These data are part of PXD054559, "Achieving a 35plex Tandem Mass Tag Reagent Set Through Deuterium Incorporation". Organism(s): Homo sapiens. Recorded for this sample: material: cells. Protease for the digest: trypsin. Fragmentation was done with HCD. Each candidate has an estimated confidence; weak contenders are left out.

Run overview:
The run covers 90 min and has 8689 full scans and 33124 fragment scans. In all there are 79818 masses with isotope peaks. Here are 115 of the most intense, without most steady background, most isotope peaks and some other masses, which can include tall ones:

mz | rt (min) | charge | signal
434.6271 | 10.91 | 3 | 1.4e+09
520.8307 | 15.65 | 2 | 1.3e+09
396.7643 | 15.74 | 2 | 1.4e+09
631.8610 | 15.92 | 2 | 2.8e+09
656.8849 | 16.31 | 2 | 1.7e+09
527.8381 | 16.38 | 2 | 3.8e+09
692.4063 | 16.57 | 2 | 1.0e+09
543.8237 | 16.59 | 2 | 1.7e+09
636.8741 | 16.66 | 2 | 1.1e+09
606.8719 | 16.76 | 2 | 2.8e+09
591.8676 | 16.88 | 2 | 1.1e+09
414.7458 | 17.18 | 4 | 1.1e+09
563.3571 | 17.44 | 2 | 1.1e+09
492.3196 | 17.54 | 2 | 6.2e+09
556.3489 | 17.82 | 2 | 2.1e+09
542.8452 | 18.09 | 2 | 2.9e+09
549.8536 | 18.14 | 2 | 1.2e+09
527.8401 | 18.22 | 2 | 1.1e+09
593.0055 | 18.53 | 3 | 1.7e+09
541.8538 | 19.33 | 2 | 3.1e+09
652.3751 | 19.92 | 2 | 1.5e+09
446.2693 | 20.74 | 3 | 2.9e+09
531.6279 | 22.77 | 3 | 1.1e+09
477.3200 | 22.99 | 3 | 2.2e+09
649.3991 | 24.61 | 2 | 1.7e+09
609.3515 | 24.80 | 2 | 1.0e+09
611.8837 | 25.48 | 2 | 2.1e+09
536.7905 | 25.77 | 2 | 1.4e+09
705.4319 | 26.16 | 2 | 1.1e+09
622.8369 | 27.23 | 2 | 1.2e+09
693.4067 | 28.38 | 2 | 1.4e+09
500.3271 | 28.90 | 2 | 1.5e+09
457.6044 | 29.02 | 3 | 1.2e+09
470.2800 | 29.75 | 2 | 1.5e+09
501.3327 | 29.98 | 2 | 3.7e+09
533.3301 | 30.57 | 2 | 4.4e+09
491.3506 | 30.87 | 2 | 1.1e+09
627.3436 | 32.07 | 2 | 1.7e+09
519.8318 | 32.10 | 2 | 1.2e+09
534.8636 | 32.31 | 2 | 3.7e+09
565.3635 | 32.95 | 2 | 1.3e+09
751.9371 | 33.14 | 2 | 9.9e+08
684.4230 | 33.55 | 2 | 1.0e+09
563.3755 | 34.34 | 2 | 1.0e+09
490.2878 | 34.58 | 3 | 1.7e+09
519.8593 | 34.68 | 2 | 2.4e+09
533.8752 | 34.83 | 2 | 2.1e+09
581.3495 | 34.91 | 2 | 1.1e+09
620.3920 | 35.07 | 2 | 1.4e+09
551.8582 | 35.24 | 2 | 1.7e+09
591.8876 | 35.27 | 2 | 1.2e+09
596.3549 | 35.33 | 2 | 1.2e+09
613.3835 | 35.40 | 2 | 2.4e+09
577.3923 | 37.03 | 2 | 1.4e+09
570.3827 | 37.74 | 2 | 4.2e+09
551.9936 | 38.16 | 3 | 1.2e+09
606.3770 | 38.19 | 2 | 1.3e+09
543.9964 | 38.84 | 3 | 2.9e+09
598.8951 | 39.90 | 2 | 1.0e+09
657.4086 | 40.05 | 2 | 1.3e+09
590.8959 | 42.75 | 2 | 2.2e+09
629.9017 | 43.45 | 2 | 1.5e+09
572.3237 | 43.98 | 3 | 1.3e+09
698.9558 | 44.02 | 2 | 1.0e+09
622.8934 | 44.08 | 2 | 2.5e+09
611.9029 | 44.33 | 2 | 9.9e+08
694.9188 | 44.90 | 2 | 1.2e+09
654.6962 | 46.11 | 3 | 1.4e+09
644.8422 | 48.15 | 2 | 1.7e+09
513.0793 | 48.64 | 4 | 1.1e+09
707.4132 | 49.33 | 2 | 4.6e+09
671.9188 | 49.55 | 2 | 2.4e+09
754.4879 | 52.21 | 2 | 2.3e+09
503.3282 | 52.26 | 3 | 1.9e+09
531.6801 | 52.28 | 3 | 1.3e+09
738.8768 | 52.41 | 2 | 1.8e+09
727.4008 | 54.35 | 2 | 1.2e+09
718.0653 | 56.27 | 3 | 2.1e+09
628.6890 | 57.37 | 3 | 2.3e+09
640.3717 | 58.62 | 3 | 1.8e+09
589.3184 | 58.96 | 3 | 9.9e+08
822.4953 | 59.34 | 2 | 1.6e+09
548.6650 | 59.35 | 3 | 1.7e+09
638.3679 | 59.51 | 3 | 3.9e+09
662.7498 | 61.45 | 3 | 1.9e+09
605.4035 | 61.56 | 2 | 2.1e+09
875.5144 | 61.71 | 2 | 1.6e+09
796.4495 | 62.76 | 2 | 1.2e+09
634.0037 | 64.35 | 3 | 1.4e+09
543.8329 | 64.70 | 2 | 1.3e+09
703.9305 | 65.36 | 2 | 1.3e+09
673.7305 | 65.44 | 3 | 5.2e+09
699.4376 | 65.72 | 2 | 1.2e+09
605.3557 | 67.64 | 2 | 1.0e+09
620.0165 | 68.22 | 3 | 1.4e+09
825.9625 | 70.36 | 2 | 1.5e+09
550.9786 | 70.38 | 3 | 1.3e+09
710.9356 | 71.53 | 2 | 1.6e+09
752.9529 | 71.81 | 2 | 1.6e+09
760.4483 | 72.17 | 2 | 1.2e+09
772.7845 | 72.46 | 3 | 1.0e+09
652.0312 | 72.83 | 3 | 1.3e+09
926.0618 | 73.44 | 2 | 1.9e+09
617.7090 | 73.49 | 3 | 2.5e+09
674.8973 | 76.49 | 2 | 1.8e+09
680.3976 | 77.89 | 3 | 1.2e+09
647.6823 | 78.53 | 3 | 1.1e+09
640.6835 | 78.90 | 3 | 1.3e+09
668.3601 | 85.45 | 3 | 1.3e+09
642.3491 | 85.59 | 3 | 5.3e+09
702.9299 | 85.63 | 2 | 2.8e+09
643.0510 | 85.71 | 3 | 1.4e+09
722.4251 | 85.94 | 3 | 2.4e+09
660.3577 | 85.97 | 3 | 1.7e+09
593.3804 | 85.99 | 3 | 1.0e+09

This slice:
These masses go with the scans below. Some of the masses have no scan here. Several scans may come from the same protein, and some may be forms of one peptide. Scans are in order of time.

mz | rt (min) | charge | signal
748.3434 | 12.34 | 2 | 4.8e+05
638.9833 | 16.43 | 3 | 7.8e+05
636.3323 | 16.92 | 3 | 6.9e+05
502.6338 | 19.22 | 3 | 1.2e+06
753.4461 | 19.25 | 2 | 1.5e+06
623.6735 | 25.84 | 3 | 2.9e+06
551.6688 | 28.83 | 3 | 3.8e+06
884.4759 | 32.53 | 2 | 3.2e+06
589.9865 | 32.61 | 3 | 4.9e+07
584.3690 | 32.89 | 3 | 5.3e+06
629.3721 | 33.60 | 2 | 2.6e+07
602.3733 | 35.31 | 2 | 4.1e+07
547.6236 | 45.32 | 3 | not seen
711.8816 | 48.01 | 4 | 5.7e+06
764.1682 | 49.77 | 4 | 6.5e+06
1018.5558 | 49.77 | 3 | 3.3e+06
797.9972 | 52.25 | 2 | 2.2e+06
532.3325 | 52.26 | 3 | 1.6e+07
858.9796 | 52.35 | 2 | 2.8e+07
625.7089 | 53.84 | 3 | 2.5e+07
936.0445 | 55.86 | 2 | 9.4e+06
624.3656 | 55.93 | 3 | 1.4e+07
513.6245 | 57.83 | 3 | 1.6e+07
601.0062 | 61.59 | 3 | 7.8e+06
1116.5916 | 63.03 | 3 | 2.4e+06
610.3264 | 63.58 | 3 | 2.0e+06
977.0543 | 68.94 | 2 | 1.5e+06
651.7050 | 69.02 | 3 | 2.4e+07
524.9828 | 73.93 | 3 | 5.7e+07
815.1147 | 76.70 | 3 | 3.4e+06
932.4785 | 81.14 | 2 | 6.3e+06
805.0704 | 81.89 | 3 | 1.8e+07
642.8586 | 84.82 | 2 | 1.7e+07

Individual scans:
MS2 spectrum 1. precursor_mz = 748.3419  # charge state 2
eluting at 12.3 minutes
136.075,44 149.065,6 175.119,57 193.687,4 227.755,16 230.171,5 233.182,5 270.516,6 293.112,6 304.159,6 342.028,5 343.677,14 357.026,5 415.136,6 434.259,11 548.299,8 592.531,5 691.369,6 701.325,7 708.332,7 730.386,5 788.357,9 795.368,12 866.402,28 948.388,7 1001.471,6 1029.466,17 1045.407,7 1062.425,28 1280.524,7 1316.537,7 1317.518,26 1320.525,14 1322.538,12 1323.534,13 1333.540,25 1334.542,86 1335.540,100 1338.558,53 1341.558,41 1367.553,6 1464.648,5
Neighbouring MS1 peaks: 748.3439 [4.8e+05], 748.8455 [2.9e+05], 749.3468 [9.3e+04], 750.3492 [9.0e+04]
Proposed peptide: (tmtpro)-ENC(cam)SAYYER
P(correct): 99%
Other contenders: n/a
Ions assigned: [(175.119, "y1"), (136.075, "immonium Y"), (1062.425, "y8"), (866.402, "b5"), (1029.466, "b6"), (795.368, "b4"), (434.259, "b1"), (788.357, "y6"), (548.299, "b2"), (708.332, "b3"), (701.325, "y5"), (1045.407, "y8-17"), (948.388, "y7"), (304.159, "y2"), (1001.471, "a6")]

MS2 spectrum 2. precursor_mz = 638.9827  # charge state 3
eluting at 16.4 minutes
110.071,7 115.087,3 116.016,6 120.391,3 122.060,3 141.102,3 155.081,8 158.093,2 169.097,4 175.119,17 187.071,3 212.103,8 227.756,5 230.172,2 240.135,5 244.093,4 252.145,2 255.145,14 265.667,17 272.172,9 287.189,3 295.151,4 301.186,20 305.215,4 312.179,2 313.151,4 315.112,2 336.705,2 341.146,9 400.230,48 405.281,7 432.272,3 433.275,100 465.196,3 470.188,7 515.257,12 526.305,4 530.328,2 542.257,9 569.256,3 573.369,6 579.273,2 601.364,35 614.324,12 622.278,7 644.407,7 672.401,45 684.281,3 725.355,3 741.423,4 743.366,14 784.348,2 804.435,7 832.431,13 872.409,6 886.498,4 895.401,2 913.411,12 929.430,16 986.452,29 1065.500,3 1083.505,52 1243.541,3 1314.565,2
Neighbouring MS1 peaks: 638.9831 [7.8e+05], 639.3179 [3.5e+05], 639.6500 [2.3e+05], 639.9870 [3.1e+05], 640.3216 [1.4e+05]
Proposed peptide: (tmtpro)-QPAAC(cam)PGGEEVDGAPR
P(correct): 99%
Other contenders: n/a
Ions assigned: [(433.275, "b1"), (1083.505, "y11"), (400.230, "y4"), (672.401, "b4"), (601.364, "b3"), (986.452, "y10"), (175.119, "y1"), (929.430, "y9"), (255.145, "y2-17"), (743.366, "y7"), (832.431, "b5"), (515.257, "y5"), (614.324, "y6"), (341.146, "internal-PGGE"), (542.257, "y11^2+"), (272.172, "y2"), (212.103, "internal-PGG"), (155.081, "internal-PG"), (644.407, "a4"), (622.278, "y12^2+"), (804.435, "a5"), (470.188, "internal-PGGEE"), (405.281, "a1"), (872.409, "y8"), (573.369, "a3"), (240.135, "internal-PAA"), (305.215, "intact tag"), (169.097, "internal-PA"), (244.093, "internal-GGE"), (141.102, "internal-PA-28"), (1243.541, "y12"), (725.355, "y7-18"), (569.256, "internal-PGGEEV"), (1065.500, "y11-18"), (187.071, "internal-GE"), (1314.565, "y13"), (530.328, "b2"), (158.093, "y1-17"), (315.112, "internal-C(cam)PG")]

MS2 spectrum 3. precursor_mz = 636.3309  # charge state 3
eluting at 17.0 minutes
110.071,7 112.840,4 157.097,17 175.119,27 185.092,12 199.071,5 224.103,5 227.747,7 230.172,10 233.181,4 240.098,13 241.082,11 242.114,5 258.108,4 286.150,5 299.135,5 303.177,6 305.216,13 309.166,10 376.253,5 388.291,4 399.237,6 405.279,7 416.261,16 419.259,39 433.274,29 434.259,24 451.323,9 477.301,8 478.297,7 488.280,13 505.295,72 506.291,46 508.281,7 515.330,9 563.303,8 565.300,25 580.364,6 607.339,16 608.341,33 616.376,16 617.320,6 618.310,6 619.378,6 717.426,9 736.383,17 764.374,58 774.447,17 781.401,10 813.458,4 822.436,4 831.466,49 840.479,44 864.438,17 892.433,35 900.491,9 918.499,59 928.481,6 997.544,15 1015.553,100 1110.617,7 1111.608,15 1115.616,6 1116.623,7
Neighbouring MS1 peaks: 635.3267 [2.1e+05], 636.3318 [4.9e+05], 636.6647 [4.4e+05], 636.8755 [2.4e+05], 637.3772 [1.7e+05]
Proposed peptide: (tmtpro)-NSEEQPSGGTTVLQR
P(correct): 99%
Other contenders: n/a
Ions assigned: [(1015.553, "y10"), (918.499, "y9"), (764.374, "b4"), (831.466, "y8"), (506.291, "b2"), (419.259, "b1"), (892.433, "b5"), (175.119, "y1"), (864.438, "a5"), (774.447, "y7"), (157.097, "internal-PS-28"), (736.383, "a4"), (607.339, "a3"), (616.376, "y5"), (416.261, "y3"), (997.544, "y10-18"), (305.216, "intact tag"), (488.280, "b2-18"), (240.098, "internal-EQ-18"), (185.092, "internal-PS"), (900.491, "y9-18"), (717.426, "y6"), (515.330, "y4"), (563.303, "y11-18^2+"), (478.297, "a2"), (508.281, "y10^2+"), (303.177, "y2"), (399.237, "y3-17"), (617.320, "b3-18"), (618.310, "b3-17"), (224.103, "internal-PSG-18"), (242.114, "internal-PSG"), (299.135, "internal-PSGG"), (286.150, "y2-17"), (258.108, "internal-EQ"), (813.458, "y8-18")]

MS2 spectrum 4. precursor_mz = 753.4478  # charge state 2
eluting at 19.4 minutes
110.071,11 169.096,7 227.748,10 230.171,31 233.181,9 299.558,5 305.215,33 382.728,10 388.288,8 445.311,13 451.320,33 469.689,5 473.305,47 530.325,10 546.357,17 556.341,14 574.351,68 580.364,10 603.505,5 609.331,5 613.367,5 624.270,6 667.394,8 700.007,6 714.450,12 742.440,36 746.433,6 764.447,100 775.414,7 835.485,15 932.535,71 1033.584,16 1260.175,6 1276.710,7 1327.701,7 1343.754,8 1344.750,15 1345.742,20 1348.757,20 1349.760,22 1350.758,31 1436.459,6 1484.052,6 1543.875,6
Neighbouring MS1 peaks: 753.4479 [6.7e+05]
Proposed peptide: (tmtpro)-PATPAPSEK(tmtpro)
P(correct): 99%
Other contenders: n/a
Ions assigned: [(764.447, "y4"), (932.535, "y6"), (574.351, "b3"), (473.305, "b2"), (742.440, "b5"), (451.320, "y1"), (305.215, "intact tag"), (546.357, "a3"), (1033.584, "y7"), (835.485, "y5"), (556.341, "b3-18"), (445.311, "a2"), (714.450, "a5"), (580.364, "y2"), (382.728, "y4^2+"), (667.394, "y3"), (169.096, "internal-PA"), (746.433, "y4-18")]

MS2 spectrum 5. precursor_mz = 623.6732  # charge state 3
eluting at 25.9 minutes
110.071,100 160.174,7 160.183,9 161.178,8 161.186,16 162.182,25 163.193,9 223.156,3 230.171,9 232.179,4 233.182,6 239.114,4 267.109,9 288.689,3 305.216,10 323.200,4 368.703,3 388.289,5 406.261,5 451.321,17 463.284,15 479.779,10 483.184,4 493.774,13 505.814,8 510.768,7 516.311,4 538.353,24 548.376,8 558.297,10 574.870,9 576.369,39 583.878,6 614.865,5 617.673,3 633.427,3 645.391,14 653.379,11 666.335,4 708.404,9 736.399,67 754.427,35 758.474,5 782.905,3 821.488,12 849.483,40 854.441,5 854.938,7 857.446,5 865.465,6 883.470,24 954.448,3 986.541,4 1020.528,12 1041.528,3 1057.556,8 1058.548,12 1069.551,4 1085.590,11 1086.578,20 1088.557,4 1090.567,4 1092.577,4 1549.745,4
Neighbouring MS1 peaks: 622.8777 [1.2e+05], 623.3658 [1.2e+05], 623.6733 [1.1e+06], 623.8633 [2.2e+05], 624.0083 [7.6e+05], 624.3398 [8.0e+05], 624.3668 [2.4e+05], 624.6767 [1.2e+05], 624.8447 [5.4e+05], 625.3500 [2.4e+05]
Proposed peptide: (tmtpro)-TGIC(cam)IHETDSK(tmtpro)
P(correct): 99%
Other contenders: n/a
Ions assigned: [(110.071, "immonium H"), (736.399, "b4"), (849.483, "b5"), (576.369, "b3"), (754.427, "y4"), (538.353, "y2"), (883.470, "y5"), (451.321, "y1"), (463.284, "b2"), (493.774, "b6^2+"), (821.488, "a5"), (1020.528, "y6"), (653.379, "y3"), (305.216, "intact tag"), (558.297, "b7^2+"), (267.109, "internal-HE"), (708.404, "a4"), (548.376, "a3"), (510.768, "y6^2+"), (865.465, "y5-18"), (406.261, "b1"), (986.541, "b6"), (666.335, "b9^2+"), (239.114, "internal-HE-28"), (483.184, "internal-HETD"), (617.673, "precursor-18^3+")]

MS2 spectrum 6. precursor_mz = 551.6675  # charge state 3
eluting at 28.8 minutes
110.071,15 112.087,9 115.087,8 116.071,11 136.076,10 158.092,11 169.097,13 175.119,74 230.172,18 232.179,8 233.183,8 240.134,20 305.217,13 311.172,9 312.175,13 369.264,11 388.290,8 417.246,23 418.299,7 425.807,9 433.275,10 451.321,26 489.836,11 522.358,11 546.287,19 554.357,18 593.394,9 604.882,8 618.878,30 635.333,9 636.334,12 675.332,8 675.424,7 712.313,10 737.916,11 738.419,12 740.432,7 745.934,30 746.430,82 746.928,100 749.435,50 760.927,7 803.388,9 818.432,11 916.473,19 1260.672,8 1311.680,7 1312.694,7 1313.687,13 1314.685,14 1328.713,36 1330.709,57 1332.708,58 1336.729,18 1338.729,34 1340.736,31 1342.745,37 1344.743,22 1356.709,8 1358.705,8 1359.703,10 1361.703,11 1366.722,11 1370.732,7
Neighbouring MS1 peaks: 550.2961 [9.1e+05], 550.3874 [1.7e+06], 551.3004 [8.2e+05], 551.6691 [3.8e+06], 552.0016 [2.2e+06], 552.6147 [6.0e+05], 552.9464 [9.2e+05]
Proposed peptide: (tmtpro)-K(tmtpro)LQEELER
P(correct): 99%
Other contenders: n/a
Ions assigned: [(175.119, "y1"), (618.878, "b5^2+"), (417.246, "y3"), (916.473, "y7"), (546.287, "y4"), (554.357, "b4^2+"), (305.217, "intact tag"), (369.264, "b1^2+"), (158.092, "y1-17"), (489.836, "b3^2+"), (425.807, "b2^2+"), (803.388, "y6"), (112.087, "immonium R-17"), (675.332, "y5"), (675.424, "b6^2+")]

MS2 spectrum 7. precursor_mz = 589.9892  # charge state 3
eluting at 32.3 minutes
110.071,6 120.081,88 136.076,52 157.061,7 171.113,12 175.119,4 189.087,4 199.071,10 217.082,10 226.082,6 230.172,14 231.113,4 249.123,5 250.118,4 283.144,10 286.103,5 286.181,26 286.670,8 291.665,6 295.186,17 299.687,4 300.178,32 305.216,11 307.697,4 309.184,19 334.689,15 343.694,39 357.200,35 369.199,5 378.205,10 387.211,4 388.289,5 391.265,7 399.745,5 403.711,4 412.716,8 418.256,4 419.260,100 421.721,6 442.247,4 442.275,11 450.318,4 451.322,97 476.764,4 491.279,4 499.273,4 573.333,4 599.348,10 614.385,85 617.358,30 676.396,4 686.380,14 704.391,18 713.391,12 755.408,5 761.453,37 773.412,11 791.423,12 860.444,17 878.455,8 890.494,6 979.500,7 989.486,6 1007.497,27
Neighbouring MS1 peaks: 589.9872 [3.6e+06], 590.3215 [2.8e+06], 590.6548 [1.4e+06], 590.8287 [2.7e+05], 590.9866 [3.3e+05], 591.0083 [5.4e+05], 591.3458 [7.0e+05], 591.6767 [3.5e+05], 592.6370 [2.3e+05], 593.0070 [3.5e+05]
Proposed peptide: (tmtpro)-NPTSSSEFYK(tmtpro)
P(correct): 90%
Other contenders: n/a
Ions assigned: [(419.260, "b1"), (451.322, "y1"), (120.081, "immonium F"), (614.385, "y2"), (136.076, "immonium Y"), (761.453, "y3"), (617.358, "b3"), (1007.497, "b7"), (704.391, "b4"), (860.444, "b6-18"), (686.380, "b4-18"), (791.423, "b5"), (305.216, "intact tag"), (773.412, "b5-18"), (217.082, "internal-SE"), (199.071, "internal-SE-18"), (599.348, "b3-18"), (878.455, "b6"), (979.500, "a7"), (391.265, "a1"), (989.486, "b7-18"), (890.494, "y4"), (189.087, "internal-TS"), (676.396, "a4"), (307.697, "y2^2+")]

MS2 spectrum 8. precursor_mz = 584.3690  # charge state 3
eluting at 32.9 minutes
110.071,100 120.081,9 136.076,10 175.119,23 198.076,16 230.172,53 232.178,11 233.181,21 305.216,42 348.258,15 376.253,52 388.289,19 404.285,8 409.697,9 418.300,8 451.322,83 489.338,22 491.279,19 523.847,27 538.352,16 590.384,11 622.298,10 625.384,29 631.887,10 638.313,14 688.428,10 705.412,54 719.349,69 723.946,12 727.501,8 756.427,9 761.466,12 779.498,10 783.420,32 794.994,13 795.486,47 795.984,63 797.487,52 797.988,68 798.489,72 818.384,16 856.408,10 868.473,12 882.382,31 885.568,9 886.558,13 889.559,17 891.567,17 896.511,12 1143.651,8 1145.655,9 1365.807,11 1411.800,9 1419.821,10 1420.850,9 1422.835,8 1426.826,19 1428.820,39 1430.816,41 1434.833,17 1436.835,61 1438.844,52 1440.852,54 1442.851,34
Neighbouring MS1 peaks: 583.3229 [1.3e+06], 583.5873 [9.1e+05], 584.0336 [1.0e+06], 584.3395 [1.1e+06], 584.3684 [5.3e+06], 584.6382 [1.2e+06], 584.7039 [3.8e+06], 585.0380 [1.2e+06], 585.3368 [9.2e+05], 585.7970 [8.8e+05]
Proposed peptide: (tmtpro)-ALTDYK(tmtpro)K(tmtpro)
P(correct): 99%
Other contenders: n/a
Ions assigned: [(451.322, "y1"), (705.412, "b4"), (376.253, "b1"), (305.216, "intact tag"), (523.847, "y3^2+"), (489.338, "b2"), (348.258, "a1"), (868.473, "b5"), (590.384, "b3"), (688.428, "y6^2+"), (136.076, "immonium Y"), (631.887, "y5^2+")]
Probably co-isolated: (tmtpro)-FTTEIHPSC(cam)VTR/3 at m/z 584.64, with y1 175.119, y5 622.298, y6 719.349, b4 783.420, y7 856.408, b5 896.511

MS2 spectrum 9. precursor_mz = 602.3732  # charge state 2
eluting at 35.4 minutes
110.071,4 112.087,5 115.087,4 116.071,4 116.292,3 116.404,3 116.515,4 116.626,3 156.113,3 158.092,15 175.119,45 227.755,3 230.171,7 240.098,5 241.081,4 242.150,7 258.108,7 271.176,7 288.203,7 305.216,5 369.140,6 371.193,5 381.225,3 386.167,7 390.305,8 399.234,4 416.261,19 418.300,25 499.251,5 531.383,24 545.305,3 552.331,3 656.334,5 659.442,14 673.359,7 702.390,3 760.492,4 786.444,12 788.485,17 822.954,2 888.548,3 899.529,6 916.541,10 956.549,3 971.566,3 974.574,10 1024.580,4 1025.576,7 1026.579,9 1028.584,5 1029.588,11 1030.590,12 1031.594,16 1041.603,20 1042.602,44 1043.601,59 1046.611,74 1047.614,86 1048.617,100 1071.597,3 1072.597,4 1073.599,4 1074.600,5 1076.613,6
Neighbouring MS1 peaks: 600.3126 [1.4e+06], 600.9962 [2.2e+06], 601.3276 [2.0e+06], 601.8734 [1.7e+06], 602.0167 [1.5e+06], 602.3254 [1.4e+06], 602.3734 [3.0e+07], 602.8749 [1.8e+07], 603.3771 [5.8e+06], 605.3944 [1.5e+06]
Proposed peptide: (tmtpro)-LLQEQLR
P(correct): 60%
Other contenders: (tmtpro)-LIQEQLR 35%
Ions assigned, taking the likeliest candidate: [(175.119, "y1"), (418.300, "b1"), (531.383, "b2"), (416.261, "y3"), (788.485, "b4"), (158.092, "y1-17"), (659.442, "b3"), (786.444, "y6"), (916.541, "b5"), (390.305, "a1"), (271.176, "y2-17"), (386.167, "internal-QEQ"), (673.359, "y5"), (288.203, "y2"), (112.087, "immonium R-17"), (371.193, "internal-LQE"), (499.251, "internal-LQEQ"), (305.216, "intact tag"), (656.334, "y5-17"), (399.234, "y3-17"), (760.492, "a4"), (545.305, "y4"), (888.548, "a5")]

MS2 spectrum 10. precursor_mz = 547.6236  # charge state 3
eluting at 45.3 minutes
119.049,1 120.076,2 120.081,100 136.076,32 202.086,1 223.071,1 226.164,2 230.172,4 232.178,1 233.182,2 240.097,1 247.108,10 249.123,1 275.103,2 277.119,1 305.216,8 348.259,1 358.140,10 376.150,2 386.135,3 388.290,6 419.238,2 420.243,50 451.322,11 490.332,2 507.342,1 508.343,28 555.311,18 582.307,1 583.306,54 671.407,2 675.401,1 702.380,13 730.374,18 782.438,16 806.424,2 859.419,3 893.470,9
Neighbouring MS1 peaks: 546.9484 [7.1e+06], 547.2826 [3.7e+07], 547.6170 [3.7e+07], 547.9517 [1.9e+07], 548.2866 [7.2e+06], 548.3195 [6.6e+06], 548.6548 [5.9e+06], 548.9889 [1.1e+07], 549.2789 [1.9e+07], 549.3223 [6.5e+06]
Proposed peptide: (tmtpro)-DYFEQ(-nh3)YGK(tmtpro)
P(correct): 90%
Other contenders: n/a
Ions assigned: [(120.081, "immonium F"), (583.306, "b2"), (420.243, "b1"), (136.076, "immonium Y"), (508.343, "y2"), (555.311, "a2"), (730.374, "b3"), (782.438, "y4"), (702.380, "a3"), (451.322, "y1"), (247.108, "internal-Q(-nh3)Y-28"), (893.470, "y5-18"), (305.216, "intact tag"), (859.419, "b4"), (671.407, "y3"), (490.332, "y2-18"), (275.103, "internal-Q(-nh3)Y"), (226.164, "y1^2+"), (249.123, "internal-FE-28"), (277.119, "internal-FE")]

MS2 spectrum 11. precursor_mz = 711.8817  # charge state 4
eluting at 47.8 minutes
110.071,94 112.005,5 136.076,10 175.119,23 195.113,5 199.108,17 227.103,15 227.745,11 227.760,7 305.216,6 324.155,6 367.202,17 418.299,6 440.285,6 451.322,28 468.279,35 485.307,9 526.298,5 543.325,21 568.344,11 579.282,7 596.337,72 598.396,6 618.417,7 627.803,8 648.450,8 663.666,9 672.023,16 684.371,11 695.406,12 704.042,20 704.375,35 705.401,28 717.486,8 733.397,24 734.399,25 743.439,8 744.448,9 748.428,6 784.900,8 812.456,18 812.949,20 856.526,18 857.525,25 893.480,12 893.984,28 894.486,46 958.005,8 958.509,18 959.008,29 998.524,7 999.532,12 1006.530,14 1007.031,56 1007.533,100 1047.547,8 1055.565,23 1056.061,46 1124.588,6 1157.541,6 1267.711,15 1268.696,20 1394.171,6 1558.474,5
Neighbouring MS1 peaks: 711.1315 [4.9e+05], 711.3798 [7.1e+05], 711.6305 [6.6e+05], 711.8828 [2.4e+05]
Proposed peptide: (tmtpro)-YQHPPEYGAARPAQDISLPLSAR isolated at M+3
P(correct): 90%
Other contenders: (tmtpro)-YQHPPEYGAARPAQ(deam)DISLPLSAR isolated at M+2 5%
Ions assigned, taking the likeliest candidate: [(1007.533, "y19^2+ 2nd isotope"), (110.071, "immonium H"), (596.337, "b2"), (1007.031, "y19^2+ isotope"), (894.486, "y17^2+ 2nd isotope"), (468.279, "b1"), (959.008, "y18^2+ 2nd isotope"), (893.984, "y17^2+ isotope"), (705.401, "a3"), (857.525, "y8 isotope"), (734.399, "b3 isotope"), (733.397, "b3"), (175.119, "y1"), (543.325, "y5"), (958.509, "y18^2+ isotope"), (856.526, "y8"), (367.202, "b3^2+"), (1267.711, "y12"), (1006.530, "y19^2+"), (893.480, "y17^2+"), (568.344, "a2"), (136.076, "immonium Y"), (744.448, "y7 isotope"), (958.005, "y18^2+"), (743.439, "y7"), (305.216, "intact tag"), (440.285, "a1"), (324.155, "internal-PPE"), (526.298, "y5-17")]

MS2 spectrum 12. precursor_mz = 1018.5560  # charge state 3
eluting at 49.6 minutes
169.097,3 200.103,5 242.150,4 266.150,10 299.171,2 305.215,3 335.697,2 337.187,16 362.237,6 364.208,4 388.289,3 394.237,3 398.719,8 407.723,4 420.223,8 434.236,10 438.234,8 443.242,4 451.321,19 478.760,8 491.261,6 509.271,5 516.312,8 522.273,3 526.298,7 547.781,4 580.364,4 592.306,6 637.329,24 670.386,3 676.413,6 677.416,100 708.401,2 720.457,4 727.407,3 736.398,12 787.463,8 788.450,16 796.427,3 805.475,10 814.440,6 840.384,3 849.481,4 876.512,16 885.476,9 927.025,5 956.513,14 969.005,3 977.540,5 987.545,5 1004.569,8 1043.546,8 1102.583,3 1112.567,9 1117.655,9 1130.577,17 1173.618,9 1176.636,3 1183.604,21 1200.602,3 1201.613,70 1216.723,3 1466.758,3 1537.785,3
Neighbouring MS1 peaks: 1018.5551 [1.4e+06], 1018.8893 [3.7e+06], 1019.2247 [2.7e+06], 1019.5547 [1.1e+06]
Proposed peptide: (tmtpro)-GPGPGGSAASSAPPAATAQVLQAQPEK(tmtpro)
P(correct): 99%
Other contenders: n/a
Ions assigned: [(677.416, "y3"), (1201.613, "b12"), (1183.604, "b12-18"), (451.321, "y1"), (1130.577, "b11"), (337.187, "internal-APPA"), (876.512, "y5"), (788.450, "y4-17"), (956.513, "b9"), (266.150, "internal-APP"), (805.475, "y4"), (885.476, "b8"), (1117.655, "y7"), (1112.567, "b11-18"), (1173.618, "a12"), (1043.546, "b10"), (1004.569, "y6"), (787.463, "y4-18"), (438.234, "internal-PPAAT"), (516.312, "b3"), (362.237, "b1"), (814.440, "b7"), (987.545, "y6-17"), (509.271, "internal-PPAATA"), (200.103, "internal-AQ"), (927.025, "y15^2+"), (580.364, "y2"), (242.150, "internal-LQ"), (727.407, "b6"), (670.386, "b5"), (394.237, "y4-18^2+"), (1102.583, "a11"), (169.097, "internal-AP"), (305.215, "intact tag"), (1216.723, "y8"), (796.427, "b7-18"), (1466.758, "b15"), (1537.785, "b16"), (299.171, "internal-AQV")]

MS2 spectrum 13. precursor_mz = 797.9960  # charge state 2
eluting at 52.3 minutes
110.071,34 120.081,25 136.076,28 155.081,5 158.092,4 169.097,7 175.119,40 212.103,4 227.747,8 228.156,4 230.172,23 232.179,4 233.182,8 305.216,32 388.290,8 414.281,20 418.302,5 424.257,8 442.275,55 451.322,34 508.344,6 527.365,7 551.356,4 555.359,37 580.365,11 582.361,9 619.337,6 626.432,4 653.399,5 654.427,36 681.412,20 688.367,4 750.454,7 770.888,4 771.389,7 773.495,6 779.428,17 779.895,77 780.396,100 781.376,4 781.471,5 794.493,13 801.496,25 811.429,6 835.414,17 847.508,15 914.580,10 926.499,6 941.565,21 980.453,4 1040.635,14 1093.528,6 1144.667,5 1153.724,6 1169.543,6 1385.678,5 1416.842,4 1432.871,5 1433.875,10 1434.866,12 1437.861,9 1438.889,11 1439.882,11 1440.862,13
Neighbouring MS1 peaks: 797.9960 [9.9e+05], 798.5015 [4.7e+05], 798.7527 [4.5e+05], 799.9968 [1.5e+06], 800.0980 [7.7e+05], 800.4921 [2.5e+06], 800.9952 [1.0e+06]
Proposed peptide: (tmtpro)-HIVFLTEK(tmtpro)
P(correct): 99%
Other contenders: n/a
Ions assigned: [(442.275, "b1"), (555.359, "b2"), (654.427, "b3"), (451.322, "y1"), (110.071, "immonium H"), (305.216, "intact tag"), (120.081, "immonium F"), (801.496, "b4"), (941.565, "y5"), (681.412, "y3"), (414.281, "a1"), (1040.635, "y6"), (794.493, "y4"), (580.365, "y2"), (914.580, "b5"), (527.365, "a2"), (1153.724, "y7"), (1144.667, "b7"), (626.432, "a3")]

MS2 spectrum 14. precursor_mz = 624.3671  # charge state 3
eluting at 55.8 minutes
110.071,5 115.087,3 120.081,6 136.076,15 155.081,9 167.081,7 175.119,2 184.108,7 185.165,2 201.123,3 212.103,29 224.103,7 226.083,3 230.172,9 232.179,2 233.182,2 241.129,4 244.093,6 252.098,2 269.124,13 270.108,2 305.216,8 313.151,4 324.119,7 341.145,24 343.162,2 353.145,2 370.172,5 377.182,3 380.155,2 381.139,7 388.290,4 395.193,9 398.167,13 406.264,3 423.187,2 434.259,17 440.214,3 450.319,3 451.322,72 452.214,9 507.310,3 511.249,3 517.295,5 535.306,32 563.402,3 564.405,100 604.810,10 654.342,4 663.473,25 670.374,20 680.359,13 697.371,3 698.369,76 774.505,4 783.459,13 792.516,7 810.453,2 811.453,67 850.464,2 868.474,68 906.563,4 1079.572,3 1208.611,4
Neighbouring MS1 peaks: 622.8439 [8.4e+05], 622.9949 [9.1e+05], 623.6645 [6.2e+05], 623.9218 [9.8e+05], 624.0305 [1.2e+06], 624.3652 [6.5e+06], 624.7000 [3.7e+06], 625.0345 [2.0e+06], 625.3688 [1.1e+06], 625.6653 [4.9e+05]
Proposed peptide: (tmtpro)-ETYLGPNEVLK(tmtpro)
P(correct): 99%
Other contenders: n/a
Ions assigned: [(564.405, "y2"), (698.369, "b3"), (451.322, "y1"), (868.474, "b5"), (811.453, "b4"), (535.306, "b2"), (212.103, "internal-PN"), (663.473, "y3"), (341.145, "internal-PNE"), (670.374, "a3"), (434.259, "b1"), (136.076, "immonium Y"), (269.124, "internal-GPN"), (398.167, "internal-GPNE"), (783.459, "a4"), (680.359, "b3-18"), (155.081, "internal-GP"), (305.216, "intact tag"), (184.108, "internal-PN-28"), (792.516, "y4"), (244.093, "internal-NE"), (517.295, "b2-18"), (774.505, "y4-18"), (906.563, "y5"), (1208.611, "b8"), (406.264, "a1"), (440.214, "internal-PNEV"), (1079.572, "b7"), (226.083, "internal-NE-18"), (507.310, "a2"), (850.464, "b5-18"), (343.162, "internal-NEV")]

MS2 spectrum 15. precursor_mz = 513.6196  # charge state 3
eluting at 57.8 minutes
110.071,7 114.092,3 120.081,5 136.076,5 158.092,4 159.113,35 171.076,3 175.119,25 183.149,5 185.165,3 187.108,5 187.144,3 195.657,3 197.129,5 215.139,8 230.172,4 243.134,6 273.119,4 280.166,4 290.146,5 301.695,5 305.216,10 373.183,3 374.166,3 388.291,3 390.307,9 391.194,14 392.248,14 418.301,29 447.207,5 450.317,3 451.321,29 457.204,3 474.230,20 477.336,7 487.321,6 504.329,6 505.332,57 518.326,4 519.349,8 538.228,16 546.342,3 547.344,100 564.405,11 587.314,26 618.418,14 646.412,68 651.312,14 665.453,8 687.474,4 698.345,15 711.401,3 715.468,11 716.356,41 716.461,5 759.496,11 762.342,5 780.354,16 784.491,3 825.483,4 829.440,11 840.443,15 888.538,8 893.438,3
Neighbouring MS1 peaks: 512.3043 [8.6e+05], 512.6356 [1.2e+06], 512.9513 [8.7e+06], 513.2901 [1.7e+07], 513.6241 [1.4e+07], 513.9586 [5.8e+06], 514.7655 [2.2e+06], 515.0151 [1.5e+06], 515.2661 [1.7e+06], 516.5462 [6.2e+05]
Proposed peptide: (tmtpro)-IEVIEIM(ox)TDR
P(correct): 99%
Other contenders: n/a
Ions assigned: [(547.344, "b2"), (646.412, "b3"), (716.356, "y6-64"), (418.301, "b1"), (587.314, "y5-64"), (175.119, "y1"), (474.230, "y4-64"), (538.228, "y4"), (780.354, "y6"), (651.312, "y5"), (391.194, "y3"), (618.418, "a3"), (829.440, "y7-64"), (759.496, "b4"), (305.216, "intact tag"), (390.307, "a1"), (215.139, "internal-IE-28"), (519.349, "a2"), (888.538, "b5"), (243.134, "internal-IE"), (290.146, "y2"), (762.342, "y6-18"), (273.119, "y2-17"), (158.092, "y1-17"), (893.438, "y7"), (373.183, "y3-18"), (374.166, "y3-17")]

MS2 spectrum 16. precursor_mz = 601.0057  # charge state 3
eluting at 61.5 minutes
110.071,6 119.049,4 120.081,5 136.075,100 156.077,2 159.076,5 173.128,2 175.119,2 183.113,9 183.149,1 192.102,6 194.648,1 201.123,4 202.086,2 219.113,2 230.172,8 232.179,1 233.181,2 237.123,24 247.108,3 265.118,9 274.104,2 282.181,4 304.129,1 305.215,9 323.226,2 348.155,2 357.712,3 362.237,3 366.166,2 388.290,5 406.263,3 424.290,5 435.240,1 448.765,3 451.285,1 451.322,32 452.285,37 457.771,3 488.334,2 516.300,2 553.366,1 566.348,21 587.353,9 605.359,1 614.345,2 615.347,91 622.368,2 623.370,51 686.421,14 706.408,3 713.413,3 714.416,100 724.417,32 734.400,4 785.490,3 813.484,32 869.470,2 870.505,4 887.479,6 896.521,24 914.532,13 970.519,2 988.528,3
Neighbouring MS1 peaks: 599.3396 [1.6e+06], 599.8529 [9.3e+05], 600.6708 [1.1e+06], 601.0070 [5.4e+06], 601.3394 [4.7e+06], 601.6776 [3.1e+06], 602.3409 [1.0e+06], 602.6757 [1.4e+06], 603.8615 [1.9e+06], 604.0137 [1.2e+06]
Proposed peptide: (tmtpro)-FYVVTYTGDK(tmtpro)
P(correct): 99%
Other contenders: n/a
Ions assigned: [(714.416, "b3"), (136.075, "immonium Y"), (615.347, "b2"), (623.370, "y3"), (452.285, "b1"), (451.322, "y1"), (724.417, "y4"), (813.484, "b4"), (896.521, "b5-18"), (237.123, "internal-TY-28"), (566.348, "y2"), (686.421, "a3"), (914.532, "b5"), (265.118, "internal-TY"), (587.353, "a2"), (305.215, "intact tag"), (183.113, "internal-VT-18"), (887.479, "y5"), (424.290, "a1"), (159.076, "internal-TG"), (120.081, "immonium F"), (201.123, "internal-VT"), (706.408, "y4-18"), (785.490, "a4"), (988.528, "y6"), (247.108, "internal-TY-18"), (970.519, "y6-18"), (869.470, "y5-18"), (366.166, "internal-TYT"), (274.104, "internal-TGD"), (348.155, "internal-TYT-18"), (173.128, "internal-VT-28"), (435.240, "y5-18^2+"), (605.359, "y3-18")]

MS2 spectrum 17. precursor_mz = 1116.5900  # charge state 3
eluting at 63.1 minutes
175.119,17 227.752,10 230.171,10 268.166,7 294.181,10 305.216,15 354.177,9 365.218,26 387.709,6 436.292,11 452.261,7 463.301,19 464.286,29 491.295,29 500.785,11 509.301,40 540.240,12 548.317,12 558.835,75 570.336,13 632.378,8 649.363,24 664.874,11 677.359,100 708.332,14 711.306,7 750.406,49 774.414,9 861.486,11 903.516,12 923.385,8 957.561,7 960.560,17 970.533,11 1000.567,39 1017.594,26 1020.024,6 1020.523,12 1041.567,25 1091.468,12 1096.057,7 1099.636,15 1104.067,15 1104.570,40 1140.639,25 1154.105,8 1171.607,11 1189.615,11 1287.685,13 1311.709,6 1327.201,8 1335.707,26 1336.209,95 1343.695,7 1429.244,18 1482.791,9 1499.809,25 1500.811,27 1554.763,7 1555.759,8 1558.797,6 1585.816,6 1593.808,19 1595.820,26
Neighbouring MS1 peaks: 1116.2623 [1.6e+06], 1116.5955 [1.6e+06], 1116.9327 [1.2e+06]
Proposed peptide: (tmtpro)-WGEPPVAVPAPQ(deam)QADGNPDVPPPRPLQGR
P(correct): 45%
Other contenders: (tmtpro)-WGEPPVAVPAPQQ(deam)ADGNPDVPPPRPLQGR 40%; (tmtpro)-WGEPPVAVPAPQQADGNPDVPPPRPLQGR isolated at M+1 5%
Ions assigned, taking the likeliest candidate: [(677.359, "b3"), (1336.209, "y26^2+"), (558.835, "y10^2+"), (750.406, "y14^2+"), (1104.570, "y21^2+"), (509.301, "y9^2+"), (1000.567, "y9-17"), (464.286, "internal-PPVAV"), (491.295, "b1"), (1500.811, "y14 isotope"), (1017.594, "y9"), (365.218, "internal-PPVA"), (1041.567, "b7"), (1499.809, "y14"), (1140.639, "b8"), (649.363, "a3"), (463.301, "a1"), (1429.244, "y28^2+"), (175.119, "y1"), (305.216, "intact tag"), (1099.636, "y10-17"), (570.336, "y5"), (1287.685, "y25^2+"), (903.516, "y8-17"), (548.317, "b2"), (1020.523, "y19^2+"), (664.874, "y12^2+"), (500.785, "y9-17^2+"), (1189.615, "y23^2+"), (970.533, "b6"), (294.181, "internal-PPV"), (774.414, "b4"), (1482.791, "y14-17"), (1327.201, "y26-18^2+"), (1154.105, "y22^2+"), (268.166, "internal-PVA"), (452.261, "y8-17^2+"), (1096.057, "y21-17^2+"), (1311.709, "y12-17"), (1558.797, "b27^2+")]

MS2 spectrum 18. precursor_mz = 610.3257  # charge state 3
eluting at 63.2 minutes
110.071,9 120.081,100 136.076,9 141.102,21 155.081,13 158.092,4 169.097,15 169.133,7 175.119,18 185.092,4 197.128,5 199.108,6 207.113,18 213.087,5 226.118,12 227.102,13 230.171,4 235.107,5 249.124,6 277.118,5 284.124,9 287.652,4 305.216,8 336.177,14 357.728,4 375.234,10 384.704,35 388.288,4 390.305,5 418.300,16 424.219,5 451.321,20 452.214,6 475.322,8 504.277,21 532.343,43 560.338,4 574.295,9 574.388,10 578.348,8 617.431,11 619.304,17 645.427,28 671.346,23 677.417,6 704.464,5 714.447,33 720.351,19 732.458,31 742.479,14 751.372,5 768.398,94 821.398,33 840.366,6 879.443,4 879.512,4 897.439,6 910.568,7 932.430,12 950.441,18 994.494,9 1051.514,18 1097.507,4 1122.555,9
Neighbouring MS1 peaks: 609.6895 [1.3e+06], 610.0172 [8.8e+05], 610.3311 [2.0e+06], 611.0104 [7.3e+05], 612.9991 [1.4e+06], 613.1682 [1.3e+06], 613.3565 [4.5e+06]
Proposed peptide: (tmtpro)-IGGLSFETTDESLR
P(correct): 99%
Other contenders: n/a
Ions assigned: [(120.081, "immonium F"), (532.343, "b3"), (821.398, "y7"), (714.447, "b5-18"), (732.458, "b5"), (645.427, "b4"), (504.277, "y4"), (720.351, "y6"), (207.113, "internal-SF-28"), (950.441, "y8"), (175.119, "y1"), (619.304, "y5"), (418.300, "b1"), (932.430, "y8-18"), (617.431, "a4"), (375.234, "y3"), (475.322, "b2"), (305.216, "intact tag"), (249.124, "internal-FE-28"), (277.118, "internal-FE"), (704.464, "a5"), (235.107, "internal-SF"), (390.305, "a1"), (1097.507, "y9"), (158.092, "y1-17")]

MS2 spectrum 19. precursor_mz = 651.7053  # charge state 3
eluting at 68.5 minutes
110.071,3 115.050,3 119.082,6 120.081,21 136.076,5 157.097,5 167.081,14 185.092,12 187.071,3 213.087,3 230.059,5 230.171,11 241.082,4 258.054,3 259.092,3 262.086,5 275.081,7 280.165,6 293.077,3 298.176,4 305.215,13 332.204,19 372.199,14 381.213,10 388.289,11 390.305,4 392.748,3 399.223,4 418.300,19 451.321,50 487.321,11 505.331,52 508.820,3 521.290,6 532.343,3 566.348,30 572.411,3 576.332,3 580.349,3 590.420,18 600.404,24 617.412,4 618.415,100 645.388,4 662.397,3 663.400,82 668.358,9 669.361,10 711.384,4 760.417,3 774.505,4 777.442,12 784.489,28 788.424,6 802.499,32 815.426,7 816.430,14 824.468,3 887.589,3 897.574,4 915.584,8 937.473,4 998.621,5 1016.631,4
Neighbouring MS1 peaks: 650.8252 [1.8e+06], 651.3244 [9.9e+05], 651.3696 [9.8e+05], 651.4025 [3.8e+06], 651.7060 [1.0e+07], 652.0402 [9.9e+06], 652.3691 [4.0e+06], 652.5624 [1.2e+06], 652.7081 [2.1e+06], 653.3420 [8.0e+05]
Proposed peptide: (tmtpro)-LSIPSLTC(cam)NPDK(tmtpro)
P(correct): 99%
Other contenders: n/a
Ions assigned: [(618.415, "b3"), (663.400, "y3"), (505.331, "b2"), (451.321, "y1"), (802.499, "b5"), (566.348, "y2"), (784.489, "b5-18"), (600.404, "b3-18"), (332.204, "y3^2+"), (418.300, "b1"), (590.420, "a3"), (167.081, "internal-PS-18"), (305.215, "intact tag"), (185.092, "internal-PS"), (777.442, "y4"), (487.321, "b2-18"), (915.584, "b6"), (275.081, "internal-C(cam)N"), (280.165, "internal-SIP-18"), (998.621, "b7-18"), (262.086, "internal-TC(cam)"), (157.097, "internal-PS-28"), (937.473, "y5"), (390.305, "a1"), (1016.631, "b7"), (897.574, "b6-18"), (298.176, "internal-SIP"), (645.388, "y3-18"), (399.223, "internal-PSLT"), (774.505, "a5"), (887.589, "a6"), (760.417, "y4-17"), (213.087, "internal-PD")]

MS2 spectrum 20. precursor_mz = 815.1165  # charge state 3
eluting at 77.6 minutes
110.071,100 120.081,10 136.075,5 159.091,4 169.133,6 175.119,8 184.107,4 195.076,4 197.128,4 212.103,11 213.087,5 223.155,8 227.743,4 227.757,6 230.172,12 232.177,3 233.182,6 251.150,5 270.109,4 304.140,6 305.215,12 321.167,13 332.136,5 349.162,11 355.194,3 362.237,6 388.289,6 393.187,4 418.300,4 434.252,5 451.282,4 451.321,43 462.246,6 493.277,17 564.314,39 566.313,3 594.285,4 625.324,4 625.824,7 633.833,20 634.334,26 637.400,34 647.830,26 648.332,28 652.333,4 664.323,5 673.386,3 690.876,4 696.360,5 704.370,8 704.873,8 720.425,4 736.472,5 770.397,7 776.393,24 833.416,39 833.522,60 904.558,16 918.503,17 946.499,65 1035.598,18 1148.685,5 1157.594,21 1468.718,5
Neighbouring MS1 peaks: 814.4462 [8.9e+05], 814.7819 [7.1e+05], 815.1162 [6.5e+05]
Proposed peptide: (tmtpro)-GMAPN(deam)GLPNHIMAPVWK(tmtpro) isolated at M+1
P(correct): 90%
Other contenders: n/a
Ions assigned: [(110.071, "immonium H"), (946.499, "b7"), (833.522, "y4"), (451.321, "y1"), (833.416, "b6"), (564.314, "b3"), (637.400, "y2"), (648.332, "b10^2+ isotope"), (647.830, "b10^2+"), (776.393, "b5"), (1157.594, "b9"), (1035.598, "y6"), (918.503, "a7"), (493.277, "b2"), (904.558, "y5"), (305.215, "intact tag"), (349.162, "internal-PNH"), (212.103, "internal-PN"), (704.873, "b11^2+ isotope"), (223.155, "internal-HI-28"), (704.370, "b11^2+"), (362.237, "b1"), (169.133, "internal-PV-28"), (462.246, "internal-LPNH"), (251.150, "internal-HI"), (1148.685, "y7"), (213.087, "internal-PN(deam)"), (736.472, "y3"), (664.323, "internal-PNHIMA"), (197.128, "internal-PV"), (184.107, "internal-PN-28"), (270.109, "internal-PN(deam)G"), (159.091, "immonium W"), (594.285, "internal-PN(deam)GLPN")]

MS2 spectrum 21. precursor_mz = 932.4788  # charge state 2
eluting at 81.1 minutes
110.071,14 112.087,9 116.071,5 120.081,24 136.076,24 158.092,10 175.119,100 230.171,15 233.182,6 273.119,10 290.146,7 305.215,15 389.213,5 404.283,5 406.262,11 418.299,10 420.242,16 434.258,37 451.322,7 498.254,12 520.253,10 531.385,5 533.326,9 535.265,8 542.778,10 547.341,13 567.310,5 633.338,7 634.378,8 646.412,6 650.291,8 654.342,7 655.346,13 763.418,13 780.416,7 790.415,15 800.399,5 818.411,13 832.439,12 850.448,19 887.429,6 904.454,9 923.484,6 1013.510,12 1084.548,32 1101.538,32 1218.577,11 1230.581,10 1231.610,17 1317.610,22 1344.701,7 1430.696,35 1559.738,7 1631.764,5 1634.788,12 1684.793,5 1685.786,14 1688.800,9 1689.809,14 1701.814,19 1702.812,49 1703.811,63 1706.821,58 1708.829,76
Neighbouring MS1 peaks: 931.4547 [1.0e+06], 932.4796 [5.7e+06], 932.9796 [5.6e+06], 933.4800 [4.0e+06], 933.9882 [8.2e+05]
Proposed peptide: (tmtpro)-ELSESYAFLMVDR
P(correct): 99%
Other contenders: n/a
Ions assigned: [(175.119, "y1"), (434.258, "b1"), (1430.696, "y12"), (1084.548, "b7"), (1101.538, "y9"), (120.081, "immonium F"), (136.076, "immonium Y"), (1317.610, "y11"), (850.448, "b5"), (1231.610, "b8"), (305.215, "intact tag"), (763.418, "b4"), (547.341, "b2"), (832.439, "b5-18"), (1013.510, "b6"), (406.262, "a1"), (158.092, "y1-17"), (520.253, "y4"), (273.119, "y2-17"), (1230.581, "y10"), (112.087, "immonium R-17"), (634.378, "b3"), (1344.701, "b9"), (633.338, "y5"), (290.146, "y2"), (389.213, "y3")]

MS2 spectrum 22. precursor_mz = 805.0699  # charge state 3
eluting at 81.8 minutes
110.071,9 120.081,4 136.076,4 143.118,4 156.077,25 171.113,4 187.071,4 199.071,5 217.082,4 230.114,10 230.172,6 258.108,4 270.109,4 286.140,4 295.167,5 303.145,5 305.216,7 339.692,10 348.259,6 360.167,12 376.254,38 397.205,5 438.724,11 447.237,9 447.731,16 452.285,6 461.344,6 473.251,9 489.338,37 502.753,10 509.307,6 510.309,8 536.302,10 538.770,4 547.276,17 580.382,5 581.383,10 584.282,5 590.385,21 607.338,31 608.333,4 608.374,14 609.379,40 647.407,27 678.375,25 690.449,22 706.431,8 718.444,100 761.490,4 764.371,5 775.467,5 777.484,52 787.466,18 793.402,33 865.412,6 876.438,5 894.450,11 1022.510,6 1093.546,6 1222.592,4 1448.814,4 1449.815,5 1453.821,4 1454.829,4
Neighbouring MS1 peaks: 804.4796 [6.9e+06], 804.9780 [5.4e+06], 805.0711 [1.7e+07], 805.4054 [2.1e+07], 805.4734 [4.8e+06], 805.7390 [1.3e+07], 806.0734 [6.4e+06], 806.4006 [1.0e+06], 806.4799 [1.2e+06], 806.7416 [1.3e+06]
Proposed peptide: (tmtpro)-SGSAADTQAVADAVTYQLGFH
P(correct): 99%
Other contenders: n/a
Ions assigned: [(793.402, "b6"), (607.338, "b4"), (156.077, "y1"), (678.375, "b5"), (360.167, "y3"), (894.450, "b7"), (230.114, "internal-SAA"), (536.302, "b3"), (110.071, "immonium H"), (473.251, "y4"), (305.216, "intact tag"), (1093.546, "b9"), (1022.510, "b8"), (764.371, "y6"), (303.145, "y2"), (584.282, "y5-17"), (876.438, "b7-18"), (258.108, "internal-AAD"), (136.076, "immonium Y"), (120.081, "immonium F"), (286.140, "internal-VAD")]

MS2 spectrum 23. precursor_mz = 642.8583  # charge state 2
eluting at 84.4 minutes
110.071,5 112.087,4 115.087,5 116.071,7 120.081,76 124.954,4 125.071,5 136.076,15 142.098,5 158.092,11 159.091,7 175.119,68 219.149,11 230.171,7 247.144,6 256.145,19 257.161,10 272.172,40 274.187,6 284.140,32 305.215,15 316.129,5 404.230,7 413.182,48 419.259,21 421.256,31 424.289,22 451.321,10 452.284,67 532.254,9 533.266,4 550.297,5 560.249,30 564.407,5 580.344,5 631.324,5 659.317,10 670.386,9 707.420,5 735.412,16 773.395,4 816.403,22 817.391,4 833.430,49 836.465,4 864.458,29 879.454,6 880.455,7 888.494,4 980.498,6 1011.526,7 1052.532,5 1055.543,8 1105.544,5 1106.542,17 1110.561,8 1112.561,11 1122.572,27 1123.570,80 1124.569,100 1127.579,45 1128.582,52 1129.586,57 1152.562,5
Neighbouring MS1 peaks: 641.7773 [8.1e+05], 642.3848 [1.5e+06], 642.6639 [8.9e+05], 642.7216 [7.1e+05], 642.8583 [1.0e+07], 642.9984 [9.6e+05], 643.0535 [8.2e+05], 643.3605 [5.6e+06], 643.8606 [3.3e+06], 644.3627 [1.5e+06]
Proposed peptide: (tmtpro)-FPWEFVR
P(correct): 99%
Other contenders: n/a
Ions assigned: [(120.081, "immonium F"), (175.119, "y1"), (452.284, "b1"), (833.430, "y6"), (413.182, "internal-PWE"), (421.256, "y3"), (560.249, "internal-PWEF"), (864.458, "b4"), (816.403, "y6-17"), (424.289, "a1"), (735.412, "b3"), (305.215, "intact tag"), (158.092, "y1-17"), (659.317, "internal-PWEFV"), (257.161, "y2-17"), (404.230, "y3-17"), (159.091, "immonium W"), (1011.526, "b5"), (274.187, "y2"), (550.297, "y4"), (707.420, "a3"), (836.465, "a4"), (112.087, "immonium R-17")]

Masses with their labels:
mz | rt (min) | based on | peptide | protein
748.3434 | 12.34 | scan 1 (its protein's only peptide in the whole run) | (tmtpro)-ENC(cam)SAYYER | COMTD1 (rests on one peptide)
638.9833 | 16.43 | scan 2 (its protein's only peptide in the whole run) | (tmtpro)-QPAAC(cam)PGGEEVDGAPR | GTF3C2 (rests on one peptide)
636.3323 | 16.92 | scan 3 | (tmtpro)-NSEEQPSGGTTVLQR | AMOT
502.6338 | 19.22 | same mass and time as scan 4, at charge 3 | (tmtpro)-PATPAPSEK(tmtpro) | CHD3
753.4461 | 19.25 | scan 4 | (tmtpro)-PATPAPSEK(tmtpro) | CHD3
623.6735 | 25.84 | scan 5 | (tmtpro)-TGIC(cam)IHETDSK(tmtpro) | UNK
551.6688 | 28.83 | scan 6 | (tmtpro)-K(tmtpro)LQEELER | UNK
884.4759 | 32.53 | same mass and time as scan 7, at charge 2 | (tmtpro)-NPTSSSEFYK(tmtpro) | AMOT
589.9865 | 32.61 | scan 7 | (tmtpro)-NPTSSSEFYK(tmtpro) | AMOT
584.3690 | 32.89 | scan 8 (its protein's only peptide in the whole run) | (tmtpro)-ALTDYK(tmtpro)K(tmtpro) | RNF187 (rests on one peptide)
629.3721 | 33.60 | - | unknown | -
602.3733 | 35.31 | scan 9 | (tmtpro)-LLQEQLR (I or L uncertain) | AMOT (or a close relative)
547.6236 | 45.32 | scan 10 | (tmtpro)-DYFEQ(-nh3)YGK(tmtpro) | HNRNPA1 (or a close relative)
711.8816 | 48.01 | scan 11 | (tmtpro)-YQHPPEYGAARPAQDISLPLSAR isolated at M+3 | AMOT
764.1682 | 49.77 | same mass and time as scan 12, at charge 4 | (tmtpro)-GPGPGGSAASSAPPAATAQVLQAQPEK(tmtpro) | UNK
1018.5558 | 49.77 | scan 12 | (tmtpro)-GPGPGGSAASSAPPAATAQVLQAQPEK(tmtpro) | UNK
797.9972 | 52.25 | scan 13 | (tmtpro)-HIVFLTEK(tmtpro) | TASOR
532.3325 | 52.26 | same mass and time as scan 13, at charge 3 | (tmtpro)-HIVFLTEK(tmtpro) | TASOR
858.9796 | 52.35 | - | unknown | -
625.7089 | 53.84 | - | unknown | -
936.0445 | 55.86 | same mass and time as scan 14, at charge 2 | (tmtpro)-ETYLGPNEVLK(tmtpro) | TASOR
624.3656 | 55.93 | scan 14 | (tmtpro)-ETYLGPNEVLK(tmtpro) | TASOR
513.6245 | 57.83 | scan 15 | (tmtpro)-IEVIEIM(ox)TDR | HNRNPA1 (or a close relative)
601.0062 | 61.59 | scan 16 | (tmtpro)-FYVVTYTGDK(tmtpro) | CHD3 (or a close relative)
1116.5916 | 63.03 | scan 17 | (tmtpro)-WGEPPVAVPAPQ(deam)QADGNPDVPPPRPLQGR (modification uncertain) | CHD3
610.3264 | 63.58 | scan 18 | (tmtpro)-IGGLSFETTDESLR | HNRNPA1 (or a close relative)
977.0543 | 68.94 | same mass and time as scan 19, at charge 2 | (tmtpro)-LSIPSLTC(cam)NPDK(tmtpro) | AMOT
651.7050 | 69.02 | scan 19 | (tmtpro)-LSIPSLTC(cam)NPDK(tmtpro) | AMOT
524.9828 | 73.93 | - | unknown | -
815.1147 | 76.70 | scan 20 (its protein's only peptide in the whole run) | (tmtpro)-GMAPN(deam)GLPNHIMAPVWK(tmtpro) isolated at M+1 | GTF3C2 (rests on one peptide)
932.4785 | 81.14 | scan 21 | (tmtpro)-ELSESYAFLMVDR | TASOR
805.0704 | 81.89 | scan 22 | (tmtpro)-SGSAADTQAVADAVTYQLGFH | PSMB6
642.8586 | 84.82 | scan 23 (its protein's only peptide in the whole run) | (tmtpro)-FPWEFVR | AFG2B (rests on one peptide)

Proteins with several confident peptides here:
- Scans 2 and 20: 2 peptides of General transcription factor 3C polypeptide 2 (GTF3C2, Q8WUA4). These scans cover residues 229-244 and 293-309 of its 911 residues.
- Scans 3, 7, 9, 11 and 19: 5 peptides of Angiomotin (AMOT, Q4VCS5). These scans cover residues 3-24, 210-219, 281-303 and 1040-1051 of its 1084 residues. 1 of the peptides could also come from a close relative.
- Scans 4, 16 and 17: 3 peptides of Chromodomain-helicase-DNA-binding protein 3 (CHD3, Q12873). These scans cover residues 517-545, 811-820 and 1555-1563 of its 2000 residues. 1 of the peptides could also come from a close relative.
- Scans 5, 6 and 12: 3 peptides of RING finger protein unkempt homolog (UNK, Q9C0B0). These scans cover residues 4-30, 127-137 and 712-719 of its 810 residues.
- Scans 10, 15 and 18: 3 peptides of Heterogeneous nuclear ribonucleoprotein A1 (HNRNPA1, P09651). These scans cover residues 18-31 and 123-140 of its 372 residues. Each could also come from a close relative.
- Scans 13, 14 and 21: 3 peptides of Protein TASOR (TASOR, Q9UK61). These scans cover residues 176-188, 414-424 and 1434-1441 of its 1670 residues.